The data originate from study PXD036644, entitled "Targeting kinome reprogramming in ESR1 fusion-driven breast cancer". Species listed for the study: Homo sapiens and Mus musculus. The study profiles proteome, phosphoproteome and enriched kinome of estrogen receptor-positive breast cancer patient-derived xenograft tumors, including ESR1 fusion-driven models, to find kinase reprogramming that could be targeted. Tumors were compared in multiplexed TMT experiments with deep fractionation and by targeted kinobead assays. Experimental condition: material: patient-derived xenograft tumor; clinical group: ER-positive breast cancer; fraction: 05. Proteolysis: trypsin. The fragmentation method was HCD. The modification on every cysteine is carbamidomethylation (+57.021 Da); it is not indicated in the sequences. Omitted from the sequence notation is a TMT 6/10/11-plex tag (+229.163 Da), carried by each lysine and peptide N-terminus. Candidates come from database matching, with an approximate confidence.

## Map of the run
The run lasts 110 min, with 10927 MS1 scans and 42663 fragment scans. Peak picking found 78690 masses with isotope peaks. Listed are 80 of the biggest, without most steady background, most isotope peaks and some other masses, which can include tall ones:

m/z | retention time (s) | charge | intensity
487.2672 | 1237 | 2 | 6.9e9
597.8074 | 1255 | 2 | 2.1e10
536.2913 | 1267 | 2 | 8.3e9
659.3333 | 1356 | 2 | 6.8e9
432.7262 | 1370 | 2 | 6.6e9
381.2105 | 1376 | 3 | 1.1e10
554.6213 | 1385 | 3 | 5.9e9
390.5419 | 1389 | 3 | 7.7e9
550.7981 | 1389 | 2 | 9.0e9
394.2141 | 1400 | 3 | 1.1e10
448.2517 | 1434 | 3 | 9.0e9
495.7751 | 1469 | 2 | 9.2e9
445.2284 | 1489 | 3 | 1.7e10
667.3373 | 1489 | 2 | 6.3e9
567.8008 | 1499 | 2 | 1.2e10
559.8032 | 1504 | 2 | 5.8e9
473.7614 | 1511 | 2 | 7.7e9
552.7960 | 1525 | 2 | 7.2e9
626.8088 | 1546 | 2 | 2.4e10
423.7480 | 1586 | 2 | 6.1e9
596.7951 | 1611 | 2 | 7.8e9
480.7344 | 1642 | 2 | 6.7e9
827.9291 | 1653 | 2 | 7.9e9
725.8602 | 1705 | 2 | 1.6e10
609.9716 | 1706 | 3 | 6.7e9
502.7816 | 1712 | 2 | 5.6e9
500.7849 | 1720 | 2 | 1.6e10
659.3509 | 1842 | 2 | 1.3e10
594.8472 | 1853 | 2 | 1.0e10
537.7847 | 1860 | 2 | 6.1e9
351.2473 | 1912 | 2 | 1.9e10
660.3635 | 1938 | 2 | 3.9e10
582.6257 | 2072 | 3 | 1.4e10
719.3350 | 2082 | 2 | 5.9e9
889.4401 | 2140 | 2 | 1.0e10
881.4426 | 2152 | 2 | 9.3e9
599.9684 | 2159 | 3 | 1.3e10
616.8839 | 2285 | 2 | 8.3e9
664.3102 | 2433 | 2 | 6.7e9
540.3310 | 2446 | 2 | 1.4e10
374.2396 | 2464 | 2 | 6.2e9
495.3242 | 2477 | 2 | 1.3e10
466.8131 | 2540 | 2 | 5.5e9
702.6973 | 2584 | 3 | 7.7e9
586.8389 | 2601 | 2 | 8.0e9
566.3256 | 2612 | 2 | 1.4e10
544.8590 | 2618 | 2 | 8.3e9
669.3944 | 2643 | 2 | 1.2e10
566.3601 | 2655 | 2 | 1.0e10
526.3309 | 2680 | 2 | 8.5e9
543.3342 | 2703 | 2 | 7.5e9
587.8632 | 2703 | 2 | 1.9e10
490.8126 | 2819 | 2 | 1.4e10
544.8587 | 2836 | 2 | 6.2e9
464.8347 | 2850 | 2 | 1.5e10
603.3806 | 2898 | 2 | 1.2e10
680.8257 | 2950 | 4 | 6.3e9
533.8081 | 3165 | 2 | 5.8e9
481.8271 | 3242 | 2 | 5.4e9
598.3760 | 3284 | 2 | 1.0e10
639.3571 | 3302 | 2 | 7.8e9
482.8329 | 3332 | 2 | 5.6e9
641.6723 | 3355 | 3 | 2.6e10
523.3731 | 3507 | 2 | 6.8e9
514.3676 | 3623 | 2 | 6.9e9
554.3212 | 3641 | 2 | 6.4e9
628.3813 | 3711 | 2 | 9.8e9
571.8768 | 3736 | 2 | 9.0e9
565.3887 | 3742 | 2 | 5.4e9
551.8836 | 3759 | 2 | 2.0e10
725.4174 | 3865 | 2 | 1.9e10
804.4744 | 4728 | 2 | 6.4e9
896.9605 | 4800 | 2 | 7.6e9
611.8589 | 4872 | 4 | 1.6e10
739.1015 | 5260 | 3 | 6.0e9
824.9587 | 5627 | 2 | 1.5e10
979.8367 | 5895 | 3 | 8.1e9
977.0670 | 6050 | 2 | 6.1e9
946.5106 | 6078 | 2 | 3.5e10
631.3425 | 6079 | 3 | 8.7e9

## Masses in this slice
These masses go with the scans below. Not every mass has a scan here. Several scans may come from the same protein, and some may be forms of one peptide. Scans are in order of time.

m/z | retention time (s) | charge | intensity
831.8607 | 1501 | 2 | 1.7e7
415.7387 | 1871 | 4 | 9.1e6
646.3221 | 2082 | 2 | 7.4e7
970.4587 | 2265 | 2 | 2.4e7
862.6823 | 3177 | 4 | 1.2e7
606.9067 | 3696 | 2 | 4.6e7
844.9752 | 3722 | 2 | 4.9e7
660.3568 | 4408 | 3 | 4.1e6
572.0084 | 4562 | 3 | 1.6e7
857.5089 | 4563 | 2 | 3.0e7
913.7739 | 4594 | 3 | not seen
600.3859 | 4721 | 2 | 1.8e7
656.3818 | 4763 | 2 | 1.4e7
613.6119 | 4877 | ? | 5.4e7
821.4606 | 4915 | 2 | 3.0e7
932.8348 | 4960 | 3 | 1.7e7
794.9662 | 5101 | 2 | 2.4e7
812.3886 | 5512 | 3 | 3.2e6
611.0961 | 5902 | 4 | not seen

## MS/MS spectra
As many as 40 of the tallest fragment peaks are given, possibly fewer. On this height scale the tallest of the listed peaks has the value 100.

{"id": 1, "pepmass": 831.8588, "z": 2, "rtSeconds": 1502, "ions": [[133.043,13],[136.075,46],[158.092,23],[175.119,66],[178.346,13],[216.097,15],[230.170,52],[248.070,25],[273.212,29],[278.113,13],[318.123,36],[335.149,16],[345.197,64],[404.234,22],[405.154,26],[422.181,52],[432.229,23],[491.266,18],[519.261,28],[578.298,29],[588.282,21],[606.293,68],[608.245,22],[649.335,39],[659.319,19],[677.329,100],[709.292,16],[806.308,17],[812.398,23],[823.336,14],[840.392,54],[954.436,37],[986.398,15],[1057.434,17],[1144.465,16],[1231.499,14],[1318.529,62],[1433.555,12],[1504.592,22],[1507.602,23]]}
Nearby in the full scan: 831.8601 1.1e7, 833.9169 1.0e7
Call: DSSSAYNTGESCR (probable)
Protein: E3 ubiquitin-protein ligase PDZRN3 (PDZRN3, Q9UPQ7)
Interpreted peaks: 677.329 -> b5+ | 606.293 -> b4+ | 175.119 -> y1+ | 345.197 -> b1+ | 1318.529 -> y12+ | 840.392 -> b6+ | 422.181 -> y3+ | 230.170 -> whole tag | 136.075 -> immonium Y | 649.335 -> a5+ | 954.436 -> b7+ | 318.123 -> y2-NH3+ | 578.298 -> a4+ | 519.261 -> b3+ | 405.154 -> y3-NH3+ | 248.070 -> internal SC | 158.092 -> y1-NH3+ | 432.229 -> b2+ | 812.398 -> a6+ | 608.245 -> y5+ | 404.234 -> a2+ | 588.282 -> b4-H2O+ | 659.319 -> b5-H2O+ | 491.266 -> a3+ | 1057.434 -> y9+ | 806.308 -> y7-NH3+ | 335.149 -> y2+ | 709.292 -> y6+ | 1144.465 -> y10+ | 216.097 -> internal NT | 986.398 -> y8+ | 823.336 -> y7+ | 1231.499 -> y11+ | 133.043 -> immonium C(cam) | 278.113 -> internal YN

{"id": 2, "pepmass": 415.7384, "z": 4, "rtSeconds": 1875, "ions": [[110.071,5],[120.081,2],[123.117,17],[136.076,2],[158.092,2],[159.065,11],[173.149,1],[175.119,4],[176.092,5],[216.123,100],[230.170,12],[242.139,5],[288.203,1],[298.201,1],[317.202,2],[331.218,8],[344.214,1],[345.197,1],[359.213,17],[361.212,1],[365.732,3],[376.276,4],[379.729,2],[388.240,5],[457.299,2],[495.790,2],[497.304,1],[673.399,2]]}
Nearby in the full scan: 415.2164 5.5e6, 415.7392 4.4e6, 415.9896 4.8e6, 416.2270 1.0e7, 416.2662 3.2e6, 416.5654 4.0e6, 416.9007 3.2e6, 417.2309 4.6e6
Call: QRPFPYEHK (likely)
Protein: Protein ARMCX6 (ARMCX6, Q7L4S7), if the peptide is right
Interpreted peaks: 230.170 -> whole tag | 110.071 -> immonium H | 376.276 -> y1+ | 379.729 -> b4++ | 120.081 -> immonium F | 136.076 -> immonium Y | 497.304 -> b2-NH3+

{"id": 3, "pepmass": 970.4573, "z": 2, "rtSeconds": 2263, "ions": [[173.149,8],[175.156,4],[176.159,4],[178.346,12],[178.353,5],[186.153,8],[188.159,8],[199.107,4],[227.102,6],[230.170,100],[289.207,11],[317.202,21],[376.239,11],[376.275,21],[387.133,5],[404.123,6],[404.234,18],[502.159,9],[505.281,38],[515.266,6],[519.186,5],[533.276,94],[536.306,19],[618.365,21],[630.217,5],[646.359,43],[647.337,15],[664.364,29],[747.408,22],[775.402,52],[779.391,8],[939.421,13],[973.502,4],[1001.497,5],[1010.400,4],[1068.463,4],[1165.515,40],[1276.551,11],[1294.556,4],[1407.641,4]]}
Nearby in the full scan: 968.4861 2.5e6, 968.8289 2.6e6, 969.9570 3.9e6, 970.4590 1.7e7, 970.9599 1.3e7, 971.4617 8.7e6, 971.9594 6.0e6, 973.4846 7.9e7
Call: SSELEPECDQCK (confident)
Protein: Multiple epidermal growth factor-like domains protein 9 (MEGF9, Q9H1U4)
Interpreted peaks: 230.170 -> whole tag | 533.276 -> b3+ | 775.402 -> b5+ | 646.359 -> b4+ | 1165.515 -> y7+ | 505.281 -> a3+ | 664.364 -> y3+ | 747.408 -> a5+ | 376.275 -> y1+ | 317.202 -> b1+ | 618.365 -> a4+ | 536.306 -> y2+ | 404.234 -> b2+ | 647.337 -> y3-NH3+ | 939.421 -> y5+ | 376.239 -> a2+ | 1276.551 -> b9+ | 289.207 -> a1+ | 502.159 -> internal PECD | 779.391 -> y4+ | 227.102 -> internal EP | 515.266 -> b3-H2O+ | 404.123 -> internal CDQ | 387.133 -> internal PEC | 1001.497 -> b7+ | 630.217 -> internal PECDQ | 1294.556 -> y8+ | 1068.463 -> y6+ | 1407.641 -> y9+ | 199.107 -> internal EP-CO | 973.502 -> a7+

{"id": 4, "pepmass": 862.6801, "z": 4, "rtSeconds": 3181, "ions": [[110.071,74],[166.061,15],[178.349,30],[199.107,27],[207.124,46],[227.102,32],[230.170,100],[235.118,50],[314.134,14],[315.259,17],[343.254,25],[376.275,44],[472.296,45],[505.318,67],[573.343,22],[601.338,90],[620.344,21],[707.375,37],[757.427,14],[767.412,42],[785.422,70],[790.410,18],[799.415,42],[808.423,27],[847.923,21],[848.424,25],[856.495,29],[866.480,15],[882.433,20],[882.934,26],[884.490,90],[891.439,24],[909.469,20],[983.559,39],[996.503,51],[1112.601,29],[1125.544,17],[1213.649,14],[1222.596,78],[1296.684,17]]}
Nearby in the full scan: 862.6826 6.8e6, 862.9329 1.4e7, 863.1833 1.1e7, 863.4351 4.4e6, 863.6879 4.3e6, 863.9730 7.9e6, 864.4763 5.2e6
Call: IEEPSVVETTHQDSPLPHPESTTSDEK (confident)
Protein: Cyclic AMP-dependent transcription factor ATF-2 (ATF2, P15336)
Interpreted peaks: 230.170 -> whole tag | 601.338 -> b3+ | 884.490 -> b6+ | 1222.596 -> y9+ | 110.071 -> immonium H | 785.422 -> b5+ | 505.318 -> y2+ | 996.503 -> y7+ | 235.118 -> internal PH | 207.124 -> internal PH-CO | 472.296 -> b2+ | 376.275 -> y1+ | 767.412 -> b5-H2O+ | 983.559 -> b7+ | 707.375 -> y4+ | 227.102 -> internal EP | 1112.601 -> b8+ | 856.495 -> a6+ | 808.423 -> y5+ | 199.107 -> internal EP-CO | 882.934 -> b14-NH3++ | 343.254 -> b1+ | 848.424 -> b13++ isotope | 891.439 -> b14++ | 573.343 -> a3+ | 847.923 -> b13++ | 620.344 -> y3+ | 909.469 -> y6+ | 882.433 -> b14-H2O++ | 790.410 -> b12++ | 315.259 -> a1+ | 1125.544 -> y8+ | 1296.684 -> b10-H2O+ | 866.480 -> b6-H2O+ | 757.427 -> a5+ | 1213.649 -> b9+ | 314.134 -> internal EPS

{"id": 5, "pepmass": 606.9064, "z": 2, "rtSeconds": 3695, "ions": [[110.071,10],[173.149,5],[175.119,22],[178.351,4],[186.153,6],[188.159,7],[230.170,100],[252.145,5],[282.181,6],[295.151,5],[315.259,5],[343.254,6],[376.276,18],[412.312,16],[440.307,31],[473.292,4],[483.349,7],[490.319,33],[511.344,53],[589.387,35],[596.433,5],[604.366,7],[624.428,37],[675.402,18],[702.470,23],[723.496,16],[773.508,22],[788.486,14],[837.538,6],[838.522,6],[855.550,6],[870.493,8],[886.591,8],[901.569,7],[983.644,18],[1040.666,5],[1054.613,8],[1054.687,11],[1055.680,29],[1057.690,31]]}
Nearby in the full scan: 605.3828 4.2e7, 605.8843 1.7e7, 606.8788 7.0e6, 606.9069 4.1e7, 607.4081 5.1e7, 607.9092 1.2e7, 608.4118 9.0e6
Call: LPLAVNK (possible) / LPALVNK (unlikely)
The peaks leave doubt about the order of one residue pair.
Protein: Bromodomain adjacent to zinc finger domain 1A (Baz1a, G3UYS9, Mus musculus), if the peptide is right
Interpreted peaks for the first candidate: 230.170 -> whole tag | 624.428 -> b4+ | 589.387 -> y3+ | 490.319 -> y2+ | 440.307 -> b2+ | 773.508 -> y5+ | 376.276 -> y1+ | 723.496 -> b5+ | 412.312 -> a2+ | 837.538 -> b6+ | 343.254 -> b1+ | 282.181 -> internal PLA | 315.259 -> a1+ | 596.433 -> a4+ | 473.292 -> y2-NH3+

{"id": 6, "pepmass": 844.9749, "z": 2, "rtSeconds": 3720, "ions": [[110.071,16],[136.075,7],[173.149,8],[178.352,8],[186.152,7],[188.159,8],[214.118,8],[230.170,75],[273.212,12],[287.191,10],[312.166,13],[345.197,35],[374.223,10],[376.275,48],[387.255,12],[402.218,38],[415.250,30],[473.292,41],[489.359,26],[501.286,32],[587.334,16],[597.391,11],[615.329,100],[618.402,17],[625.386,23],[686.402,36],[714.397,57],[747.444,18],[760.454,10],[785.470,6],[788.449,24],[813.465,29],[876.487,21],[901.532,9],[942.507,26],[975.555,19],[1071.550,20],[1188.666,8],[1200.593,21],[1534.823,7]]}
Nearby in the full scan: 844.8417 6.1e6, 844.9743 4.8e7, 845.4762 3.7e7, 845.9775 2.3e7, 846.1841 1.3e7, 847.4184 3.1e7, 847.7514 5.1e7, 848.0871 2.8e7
Call: DGVNVVEEEIK (confident)
Protein: BMP-2-inducible protein kinase (Bmp2k, Q91Z96, Mus musculus)
Interpreted peaks: 615.329 -> b4+ | 230.170 -> whole tag | 714.397 -> b5+ | 376.275 -> y1+ | 473.292 -> a3+ | 402.218 -> b2+ | 686.402 -> a5+ | 345.197 -> b1+ | 501.286 -> b3+ | 813.465 -> b6+ | 489.359 -> y2+ | 942.507 -> b7+ | 876.487 -> y5+ | 1200.593 -> b9+ | 1071.550 -> b8+ | 975.555 -> y6+ | 747.444 -> y4+ | 618.402 -> y3+ | 587.334 -> a4+ | 374.223 -> a2+ | 214.118 -> internal VN | 1188.666 -> y8+ | 785.470 -> a6+

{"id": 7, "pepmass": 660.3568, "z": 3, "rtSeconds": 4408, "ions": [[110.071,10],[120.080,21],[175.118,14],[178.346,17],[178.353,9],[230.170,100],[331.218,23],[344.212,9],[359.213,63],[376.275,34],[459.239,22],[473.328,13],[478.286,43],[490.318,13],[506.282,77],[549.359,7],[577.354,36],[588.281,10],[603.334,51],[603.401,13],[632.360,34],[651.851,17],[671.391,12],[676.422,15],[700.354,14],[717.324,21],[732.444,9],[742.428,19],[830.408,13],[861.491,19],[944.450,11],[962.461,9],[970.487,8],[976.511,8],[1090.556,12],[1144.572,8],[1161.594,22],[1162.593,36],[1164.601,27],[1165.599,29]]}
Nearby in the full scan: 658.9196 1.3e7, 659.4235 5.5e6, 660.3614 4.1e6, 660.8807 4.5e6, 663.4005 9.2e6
Call: unknown
Some peaks fit a peptide that may have been co-isolated: NDEELNK, 2+, precursor 660.36. Ions: 376.275 -> y1+ | 459.239 -> b2+ | 490.318 -> y2+ | 588.281 -> b3+ | 603.401 -> y3+ | 717.324 -> b4+ | 732.444 -> y4+ | 830.408 -> b5+ | 861.491 -> y5+ | 944.450 -> b6+ | 976.511 -> y6+

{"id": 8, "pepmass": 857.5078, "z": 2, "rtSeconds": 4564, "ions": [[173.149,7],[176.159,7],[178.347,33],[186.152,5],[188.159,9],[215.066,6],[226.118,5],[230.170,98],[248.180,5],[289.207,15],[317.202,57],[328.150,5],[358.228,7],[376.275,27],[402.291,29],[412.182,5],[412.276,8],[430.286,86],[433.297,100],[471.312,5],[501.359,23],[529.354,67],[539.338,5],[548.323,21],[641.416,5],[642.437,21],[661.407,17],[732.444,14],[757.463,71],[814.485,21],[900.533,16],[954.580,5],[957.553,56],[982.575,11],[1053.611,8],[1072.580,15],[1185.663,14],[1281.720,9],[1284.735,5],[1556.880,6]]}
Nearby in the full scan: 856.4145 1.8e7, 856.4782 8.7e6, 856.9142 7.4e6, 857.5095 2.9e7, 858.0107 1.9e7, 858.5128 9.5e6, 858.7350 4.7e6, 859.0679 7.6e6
Call: SLVLDGPAALDGK (confident)
Protein: Membrane-associated guanylate kinase, WW and PDZ domain-containing protein 1 (MAGI1, Q96QZ7)
Interpreted peaks: 433.297 -> y2+ | 230.170 -> whole tag | 430.286 -> b2+ | 757.463 -> b5+ | 529.354 -> b3+ | 317.202 -> b1+ | 957.553 -> y8+ | 402.291 -> a2+ | 376.275 -> y1+ | 501.359 -> a3+ | 642.437 -> b4+ | 548.323 -> y3+ | 814.485 -> b6+ | 661.407 -> y4+ | 900.533 -> y7+ | 1072.580 -> y9+ | 289.207 -> a1+ | 1185.663 -> y10+ | 732.444 -> y5+ | 982.575 -> b8+ | 1281.720 -> b11+ | 1053.611 -> b9+ | 412.276 -> b2-H2O+ | 954.580 -> a8+ | 226.118 -> internal GPA | 1284.735 -> y11+

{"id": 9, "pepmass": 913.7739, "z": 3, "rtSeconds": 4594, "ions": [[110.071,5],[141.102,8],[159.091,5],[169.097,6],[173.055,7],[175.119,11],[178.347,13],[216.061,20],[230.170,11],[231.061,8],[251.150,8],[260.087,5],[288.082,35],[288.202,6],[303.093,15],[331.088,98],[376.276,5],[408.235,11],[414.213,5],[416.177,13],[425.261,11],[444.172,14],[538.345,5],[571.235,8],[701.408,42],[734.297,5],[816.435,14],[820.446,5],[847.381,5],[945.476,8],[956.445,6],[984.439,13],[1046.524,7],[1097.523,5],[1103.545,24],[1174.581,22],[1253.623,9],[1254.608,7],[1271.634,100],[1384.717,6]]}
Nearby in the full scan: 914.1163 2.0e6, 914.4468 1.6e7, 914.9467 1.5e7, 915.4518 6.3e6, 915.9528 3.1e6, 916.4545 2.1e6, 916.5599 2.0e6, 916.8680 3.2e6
Call: YVNNYTNSFGGEWSAPDTMK (possible) / GSAPMGPGCKQNCGSWSCALR (unlikely)
The fragments do not clearly separate these candidates.
Protein: Tripartite motif-containing protein 29 (TRIM29, Q14134), if the peptide is right
Interpreted peaks for the first candidate: 230.170 -> whole tag | 376.276 -> y1+ | 820.446 -> y5+ | 159.091 -> immonium W

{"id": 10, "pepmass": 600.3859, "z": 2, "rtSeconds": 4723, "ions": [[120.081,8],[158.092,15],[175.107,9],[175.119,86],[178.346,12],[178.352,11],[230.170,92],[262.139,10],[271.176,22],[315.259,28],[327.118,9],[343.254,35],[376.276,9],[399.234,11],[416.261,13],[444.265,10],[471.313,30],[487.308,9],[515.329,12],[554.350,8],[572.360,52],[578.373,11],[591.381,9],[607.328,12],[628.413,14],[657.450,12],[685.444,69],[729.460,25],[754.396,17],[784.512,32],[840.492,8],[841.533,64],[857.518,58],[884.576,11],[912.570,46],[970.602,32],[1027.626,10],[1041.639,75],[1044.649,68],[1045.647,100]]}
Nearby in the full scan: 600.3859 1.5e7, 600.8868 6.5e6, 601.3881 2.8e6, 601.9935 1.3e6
Call: LQTLVGALR (confident)
Protein: Cerebellar degeneration-related protein 2-like (CDR2L, Q86X02)
Interpreted peaks: 230.170 -> whole tag | 175.119 -> y1+ | 685.444 -> b4+ | 841.533 -> b6+ | 857.518 -> y8+ | 572.360 -> b3+ | 912.570 -> b7+ | 343.254 -> b1+ | 784.512 -> b5+ | 471.313 -> b2+ | 315.259 -> a1+ | 729.460 -> y7+ | 271.176 -> y2-NH3+ | 158.092 -> y1-NH3+ | 628.413 -> y6+ | 416.261 -> y4+ | 657.450 -> a4+ | 515.329 -> y5+ | 399.234 -> y4-NH3+ | 884.576 -> a7+ | 591.381 -> p-H2O++ | 840.492 -> y8-NH3+ | 554.350 -> b3-H2O+

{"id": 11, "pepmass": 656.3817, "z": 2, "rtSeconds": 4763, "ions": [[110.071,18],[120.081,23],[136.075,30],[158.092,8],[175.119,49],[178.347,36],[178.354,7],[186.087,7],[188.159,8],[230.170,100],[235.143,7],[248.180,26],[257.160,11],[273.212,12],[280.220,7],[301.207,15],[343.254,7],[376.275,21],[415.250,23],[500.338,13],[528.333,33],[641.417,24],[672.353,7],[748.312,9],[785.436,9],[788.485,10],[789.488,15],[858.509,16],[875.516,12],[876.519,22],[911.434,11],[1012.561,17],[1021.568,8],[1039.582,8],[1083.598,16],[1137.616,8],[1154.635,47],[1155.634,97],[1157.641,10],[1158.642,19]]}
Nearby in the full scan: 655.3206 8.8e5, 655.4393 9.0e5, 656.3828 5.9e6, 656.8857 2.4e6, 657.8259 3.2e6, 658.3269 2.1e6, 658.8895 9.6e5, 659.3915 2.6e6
Call: ANIIFSYVR (confident)
Protein: Thioredoxin domain-containing protein 16 (TXNDC16, Q9P2K2)
Interpreted peaks: 230.170 -> whole tag | 175.119 -> y1+ | 528.333 -> b3+ | 136.075 -> immonium Y | 641.417 -> b4+ | 120.081 -> immonium F | 415.250 -> b2+ | 301.207 -> b1+ | 500.338 -> a3+ | 875.516 -> b6+ | 273.212 -> a1+ | 257.160 -> y2-NH3+ | 788.485 -> b5+ | 158.092 -> y1-NH3+

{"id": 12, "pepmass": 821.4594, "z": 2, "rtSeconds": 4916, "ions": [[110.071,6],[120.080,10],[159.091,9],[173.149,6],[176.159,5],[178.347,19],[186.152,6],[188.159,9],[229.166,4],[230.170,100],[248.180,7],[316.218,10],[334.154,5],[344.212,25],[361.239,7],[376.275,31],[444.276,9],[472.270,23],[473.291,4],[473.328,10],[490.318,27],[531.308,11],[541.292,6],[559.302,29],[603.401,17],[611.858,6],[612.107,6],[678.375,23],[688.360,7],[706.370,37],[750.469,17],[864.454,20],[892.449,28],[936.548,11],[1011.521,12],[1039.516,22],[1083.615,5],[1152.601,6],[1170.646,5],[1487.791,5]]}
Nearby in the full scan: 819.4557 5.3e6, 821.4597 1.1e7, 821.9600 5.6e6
Call: NQSFWFINK (confident)
Protein: Structural maintenance of chromosomes protein 5 (SMC5, Q8IY18)
Interpreted peaks: 230.170 -> whole tag | 706.370 -> b4+ | 376.275 -> y1+ | 559.302 -> b3+ | 892.449 -> b5+ | 490.318 -> y2+ | 344.212 -> b1+ | 678.375 -> a4+ | 472.270 -> b2+ | 1039.516 -> b6+ | 864.454 -> a5+ | 750.469 -> y4+ | 603.401 -> y3+ | 1011.521 -> a6+ | 936.548 -> y5+ | 531.308 -> a3+ | 120.080 -> immonium F | 316.218 -> a1+ | 444.276 -> a2+ | 159.091 -> immonium W | 688.360 -> b4-H2O+ | 541.292 -> b3-H2O+ | 1152.601 -> b7+ | 1170.646 -> y7+ | 1083.615 -> y6+ | 334.154 -> internal FW | 473.291 -> y2-NH3+

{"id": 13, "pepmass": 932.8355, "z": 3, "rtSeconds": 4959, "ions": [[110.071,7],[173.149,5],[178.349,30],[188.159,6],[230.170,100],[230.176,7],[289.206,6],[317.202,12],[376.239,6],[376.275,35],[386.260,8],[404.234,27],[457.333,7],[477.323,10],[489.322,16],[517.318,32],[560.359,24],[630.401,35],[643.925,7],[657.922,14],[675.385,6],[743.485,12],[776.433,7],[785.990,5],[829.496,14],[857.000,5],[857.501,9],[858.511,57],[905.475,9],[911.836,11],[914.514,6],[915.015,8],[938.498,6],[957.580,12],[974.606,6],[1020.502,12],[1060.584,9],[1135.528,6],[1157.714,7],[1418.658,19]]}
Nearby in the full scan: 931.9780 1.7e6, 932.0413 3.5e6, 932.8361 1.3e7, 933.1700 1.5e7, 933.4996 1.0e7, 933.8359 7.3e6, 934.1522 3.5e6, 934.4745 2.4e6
Call: SSILLDVKPWDDETDM(+15.99)TK (confident)
Protein: Elongation factor 1-beta (Eef1b, O70251, Mus musculus)
Interpreted peaks: 230.170 -> whole tag | 858.511 -> b6+ | 376.275 -> y1+ | 630.401 -> b4+ | 517.318 -> b3+ | 404.234 -> b2+ | 560.359 -> y3-CH4SO+ | 1418.658 -> y10-CH4SO+ | 489.322 -> a3+ | 657.922 -> b8++ | 743.485 -> b5+ | 957.580 -> b7+ | 317.202 -> b1+ | 1020.502 -> y7-CH4SO+ | 477.323 -> y2+ | 905.475 -> y6-CH4SO+ | 857.501 -> b11++ isotope | 915.015 -> b12++ isotope | 776.433 -> y5-CH4SO+ | 457.333 -> internal VK | 675.385 -> y4-CH4SO+ | 914.514 -> b12++ | 1135.528 -> y8-CH4SO+ | 376.239 -> a2+ | 289.206 -> a1+ | 857.000 -> b11++

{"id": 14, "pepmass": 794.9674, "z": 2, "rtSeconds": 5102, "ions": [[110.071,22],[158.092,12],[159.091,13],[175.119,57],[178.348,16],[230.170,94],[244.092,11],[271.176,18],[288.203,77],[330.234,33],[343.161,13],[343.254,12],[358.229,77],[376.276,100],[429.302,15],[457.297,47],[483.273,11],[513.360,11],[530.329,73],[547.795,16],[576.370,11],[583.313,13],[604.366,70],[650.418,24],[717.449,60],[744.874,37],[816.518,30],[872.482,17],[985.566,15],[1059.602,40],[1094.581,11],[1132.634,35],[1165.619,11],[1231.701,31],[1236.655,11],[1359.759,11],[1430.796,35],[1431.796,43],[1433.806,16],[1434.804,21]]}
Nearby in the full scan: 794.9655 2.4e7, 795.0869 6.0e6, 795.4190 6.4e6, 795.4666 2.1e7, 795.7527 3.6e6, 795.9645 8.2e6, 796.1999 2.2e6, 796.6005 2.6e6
Call: QVFIVQDLEIR (confident)
Protein: Autophagy-related protein 2 homolog B (ATG2B, Q96BY7)
Interpreted peaks: 230.170 -> whole tag | 358.229 -> b1+ | 288.203 -> y2+ | 530.329 -> y4+ | 604.366 -> b3+ | 717.449 -> b4+ | 175.119 -> y1+ | 457.297 -> b2+ | 1059.602 -> b7+ | 1132.634 -> y9+ | 330.234 -> a1+ | 1231.701 -> y10+ | 816.518 -> b5+ | 271.176 -> y2-NH3+ | 872.482 -> y7+ | 985.566 -> y8+ | 429.302 -> a2+ | 343.161 -> internal VQD | 158.092 -> y1-NH3+ | 576.370 -> a3+ | 244.092 -> internal QD

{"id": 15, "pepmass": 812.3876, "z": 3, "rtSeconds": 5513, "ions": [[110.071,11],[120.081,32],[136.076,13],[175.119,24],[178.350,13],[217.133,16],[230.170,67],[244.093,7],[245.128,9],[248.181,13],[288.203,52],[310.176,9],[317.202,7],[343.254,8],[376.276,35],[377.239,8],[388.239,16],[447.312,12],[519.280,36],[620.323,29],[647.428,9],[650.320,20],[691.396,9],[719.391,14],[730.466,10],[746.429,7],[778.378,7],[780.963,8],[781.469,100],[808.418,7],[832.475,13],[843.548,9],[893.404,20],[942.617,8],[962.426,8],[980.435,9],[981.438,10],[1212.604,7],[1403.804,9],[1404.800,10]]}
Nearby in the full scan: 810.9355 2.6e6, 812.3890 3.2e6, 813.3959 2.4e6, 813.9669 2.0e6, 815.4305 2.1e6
Call: SAMMQDSPFFQQYELDLR (confident)
Protein: Ribosomal protein S6 kinase alpha-4 (Rps6ka4, Q9Z2B9, Mus musculus)
Interpreted peaks: 230.170 -> whole tag | 288.203 -> y2+ | 519.280 -> b3+ | 120.081 -> immonium F | 175.119 -> y1+ | 650.320 -> b4+ | 893.404 -> b6+ | 388.239 -> b2+ | 136.076 -> immonium Y | 981.438 -> b7+ isotope | 980.435 -> b7+ | 962.426 -> b7-H2O+ | 778.378 -> b5+ | 317.202 -> b1+ | 808.418 -> y6+

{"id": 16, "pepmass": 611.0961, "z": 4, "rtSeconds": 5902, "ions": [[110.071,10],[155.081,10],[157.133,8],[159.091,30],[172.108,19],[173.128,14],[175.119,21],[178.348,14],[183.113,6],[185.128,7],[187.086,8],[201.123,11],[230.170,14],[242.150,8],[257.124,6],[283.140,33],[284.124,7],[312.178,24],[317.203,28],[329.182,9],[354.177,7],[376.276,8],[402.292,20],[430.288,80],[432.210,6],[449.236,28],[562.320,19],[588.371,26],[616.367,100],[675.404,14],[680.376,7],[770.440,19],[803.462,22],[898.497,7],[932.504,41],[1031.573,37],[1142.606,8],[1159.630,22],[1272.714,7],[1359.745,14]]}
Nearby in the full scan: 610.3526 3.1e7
Call: SLWPGQALSLQVEQLLHHR (confident)
Protein: Spermidine synthase (SRM, P19623)
Interpreted peaks: 616.367 -> b3+ | 430.288 -> b2+ | 932.504 -> y7+ | 1031.573 -> y8+ | 283.140 -> internal PGQ | 159.091 -> immonium W | 317.203 -> b1+ | 449.236 -> y3+ | 588.371 -> a3+ | 312.178 -> y2+ | 803.462 -> y6+ | 1159.630 -> y9+ | 175.119 -> y1+ | 402.292 -> a2+ | 562.320 -> y4+ | 770.440 -> b5+ | 675.404 -> y5+ | 173.128 -> internal LS-CO | 230.170 -> whole tag | 1359.745 -> y11+ | 201.123 -> internal LS | 155.081 -> internal PG | 110.071 -> immonium H | 329.182 -> internal SLQ | 1142.606 -> y9-NH3+ | 157.133 -> internal AL-CO | 242.150 -> internal LQ | 898.497 -> b6+ | 680.376 -> y11++ | 1272.714 -> y10+ | 354.177 -> internal PGQA | 185.128 -> internal AL | 432.210 -> y3-NH3+ | 257.124 -> internal GQA | 183.113 -> internal LS-H2O

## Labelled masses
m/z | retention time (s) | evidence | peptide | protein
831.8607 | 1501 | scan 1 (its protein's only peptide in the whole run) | DSSSAYNTGESCR | PDZRN3 (rests on one peptide)
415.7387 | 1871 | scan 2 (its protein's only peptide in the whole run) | QRPFPYEHK (uncertain) | ARMCX6, if the peptide is right (rests on one peptide)
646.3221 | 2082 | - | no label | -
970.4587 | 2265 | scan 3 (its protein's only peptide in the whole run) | SSELEPECDQCK | MEGF9 (rests on one peptide)
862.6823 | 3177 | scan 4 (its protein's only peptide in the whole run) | IEEPSVVETTHQDSPLPHPESTTSDEK | ATF2 (rests on one peptide)
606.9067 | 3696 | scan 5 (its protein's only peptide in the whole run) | LPLAVNK (only a guess) | Baz1a, if the peptide is right (rests on one peptide)
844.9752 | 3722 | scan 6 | DGVNVVEEEIK | Bmp2k
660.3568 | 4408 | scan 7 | no label | -
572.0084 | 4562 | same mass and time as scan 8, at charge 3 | SLVLDGPAALDGK | MAGI1
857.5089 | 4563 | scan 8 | SLVLDGPAALDGK | MAGI1
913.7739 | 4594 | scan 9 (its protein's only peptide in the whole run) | YVNNYTNSFGGEWSAPDTMK (uncertain) | TRIM29, if the peptide is right (rests on one peptide)
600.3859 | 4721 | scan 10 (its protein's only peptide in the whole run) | LQTLVGALR | CDR2L (rests on one peptide)
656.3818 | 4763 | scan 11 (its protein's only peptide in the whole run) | ANIIFSYVR | TXNDC16 (rests on one peptide)
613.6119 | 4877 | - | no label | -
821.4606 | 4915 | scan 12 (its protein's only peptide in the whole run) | NQSFWFINK | SMC5 (rests on one peptide)
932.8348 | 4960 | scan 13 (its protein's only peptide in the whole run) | SSILLDVKPWDDETDM(+15.99)TK | Eef1b (rests on one peptide)
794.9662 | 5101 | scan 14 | QVFIVQDLEIR | ATG2B
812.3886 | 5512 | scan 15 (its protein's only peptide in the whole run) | SAMMQDSPFFQQYELDLR | Rps6ka4 (rests on one peptide)
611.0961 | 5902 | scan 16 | SLWPGQALSLQVEQLLHHR | SRM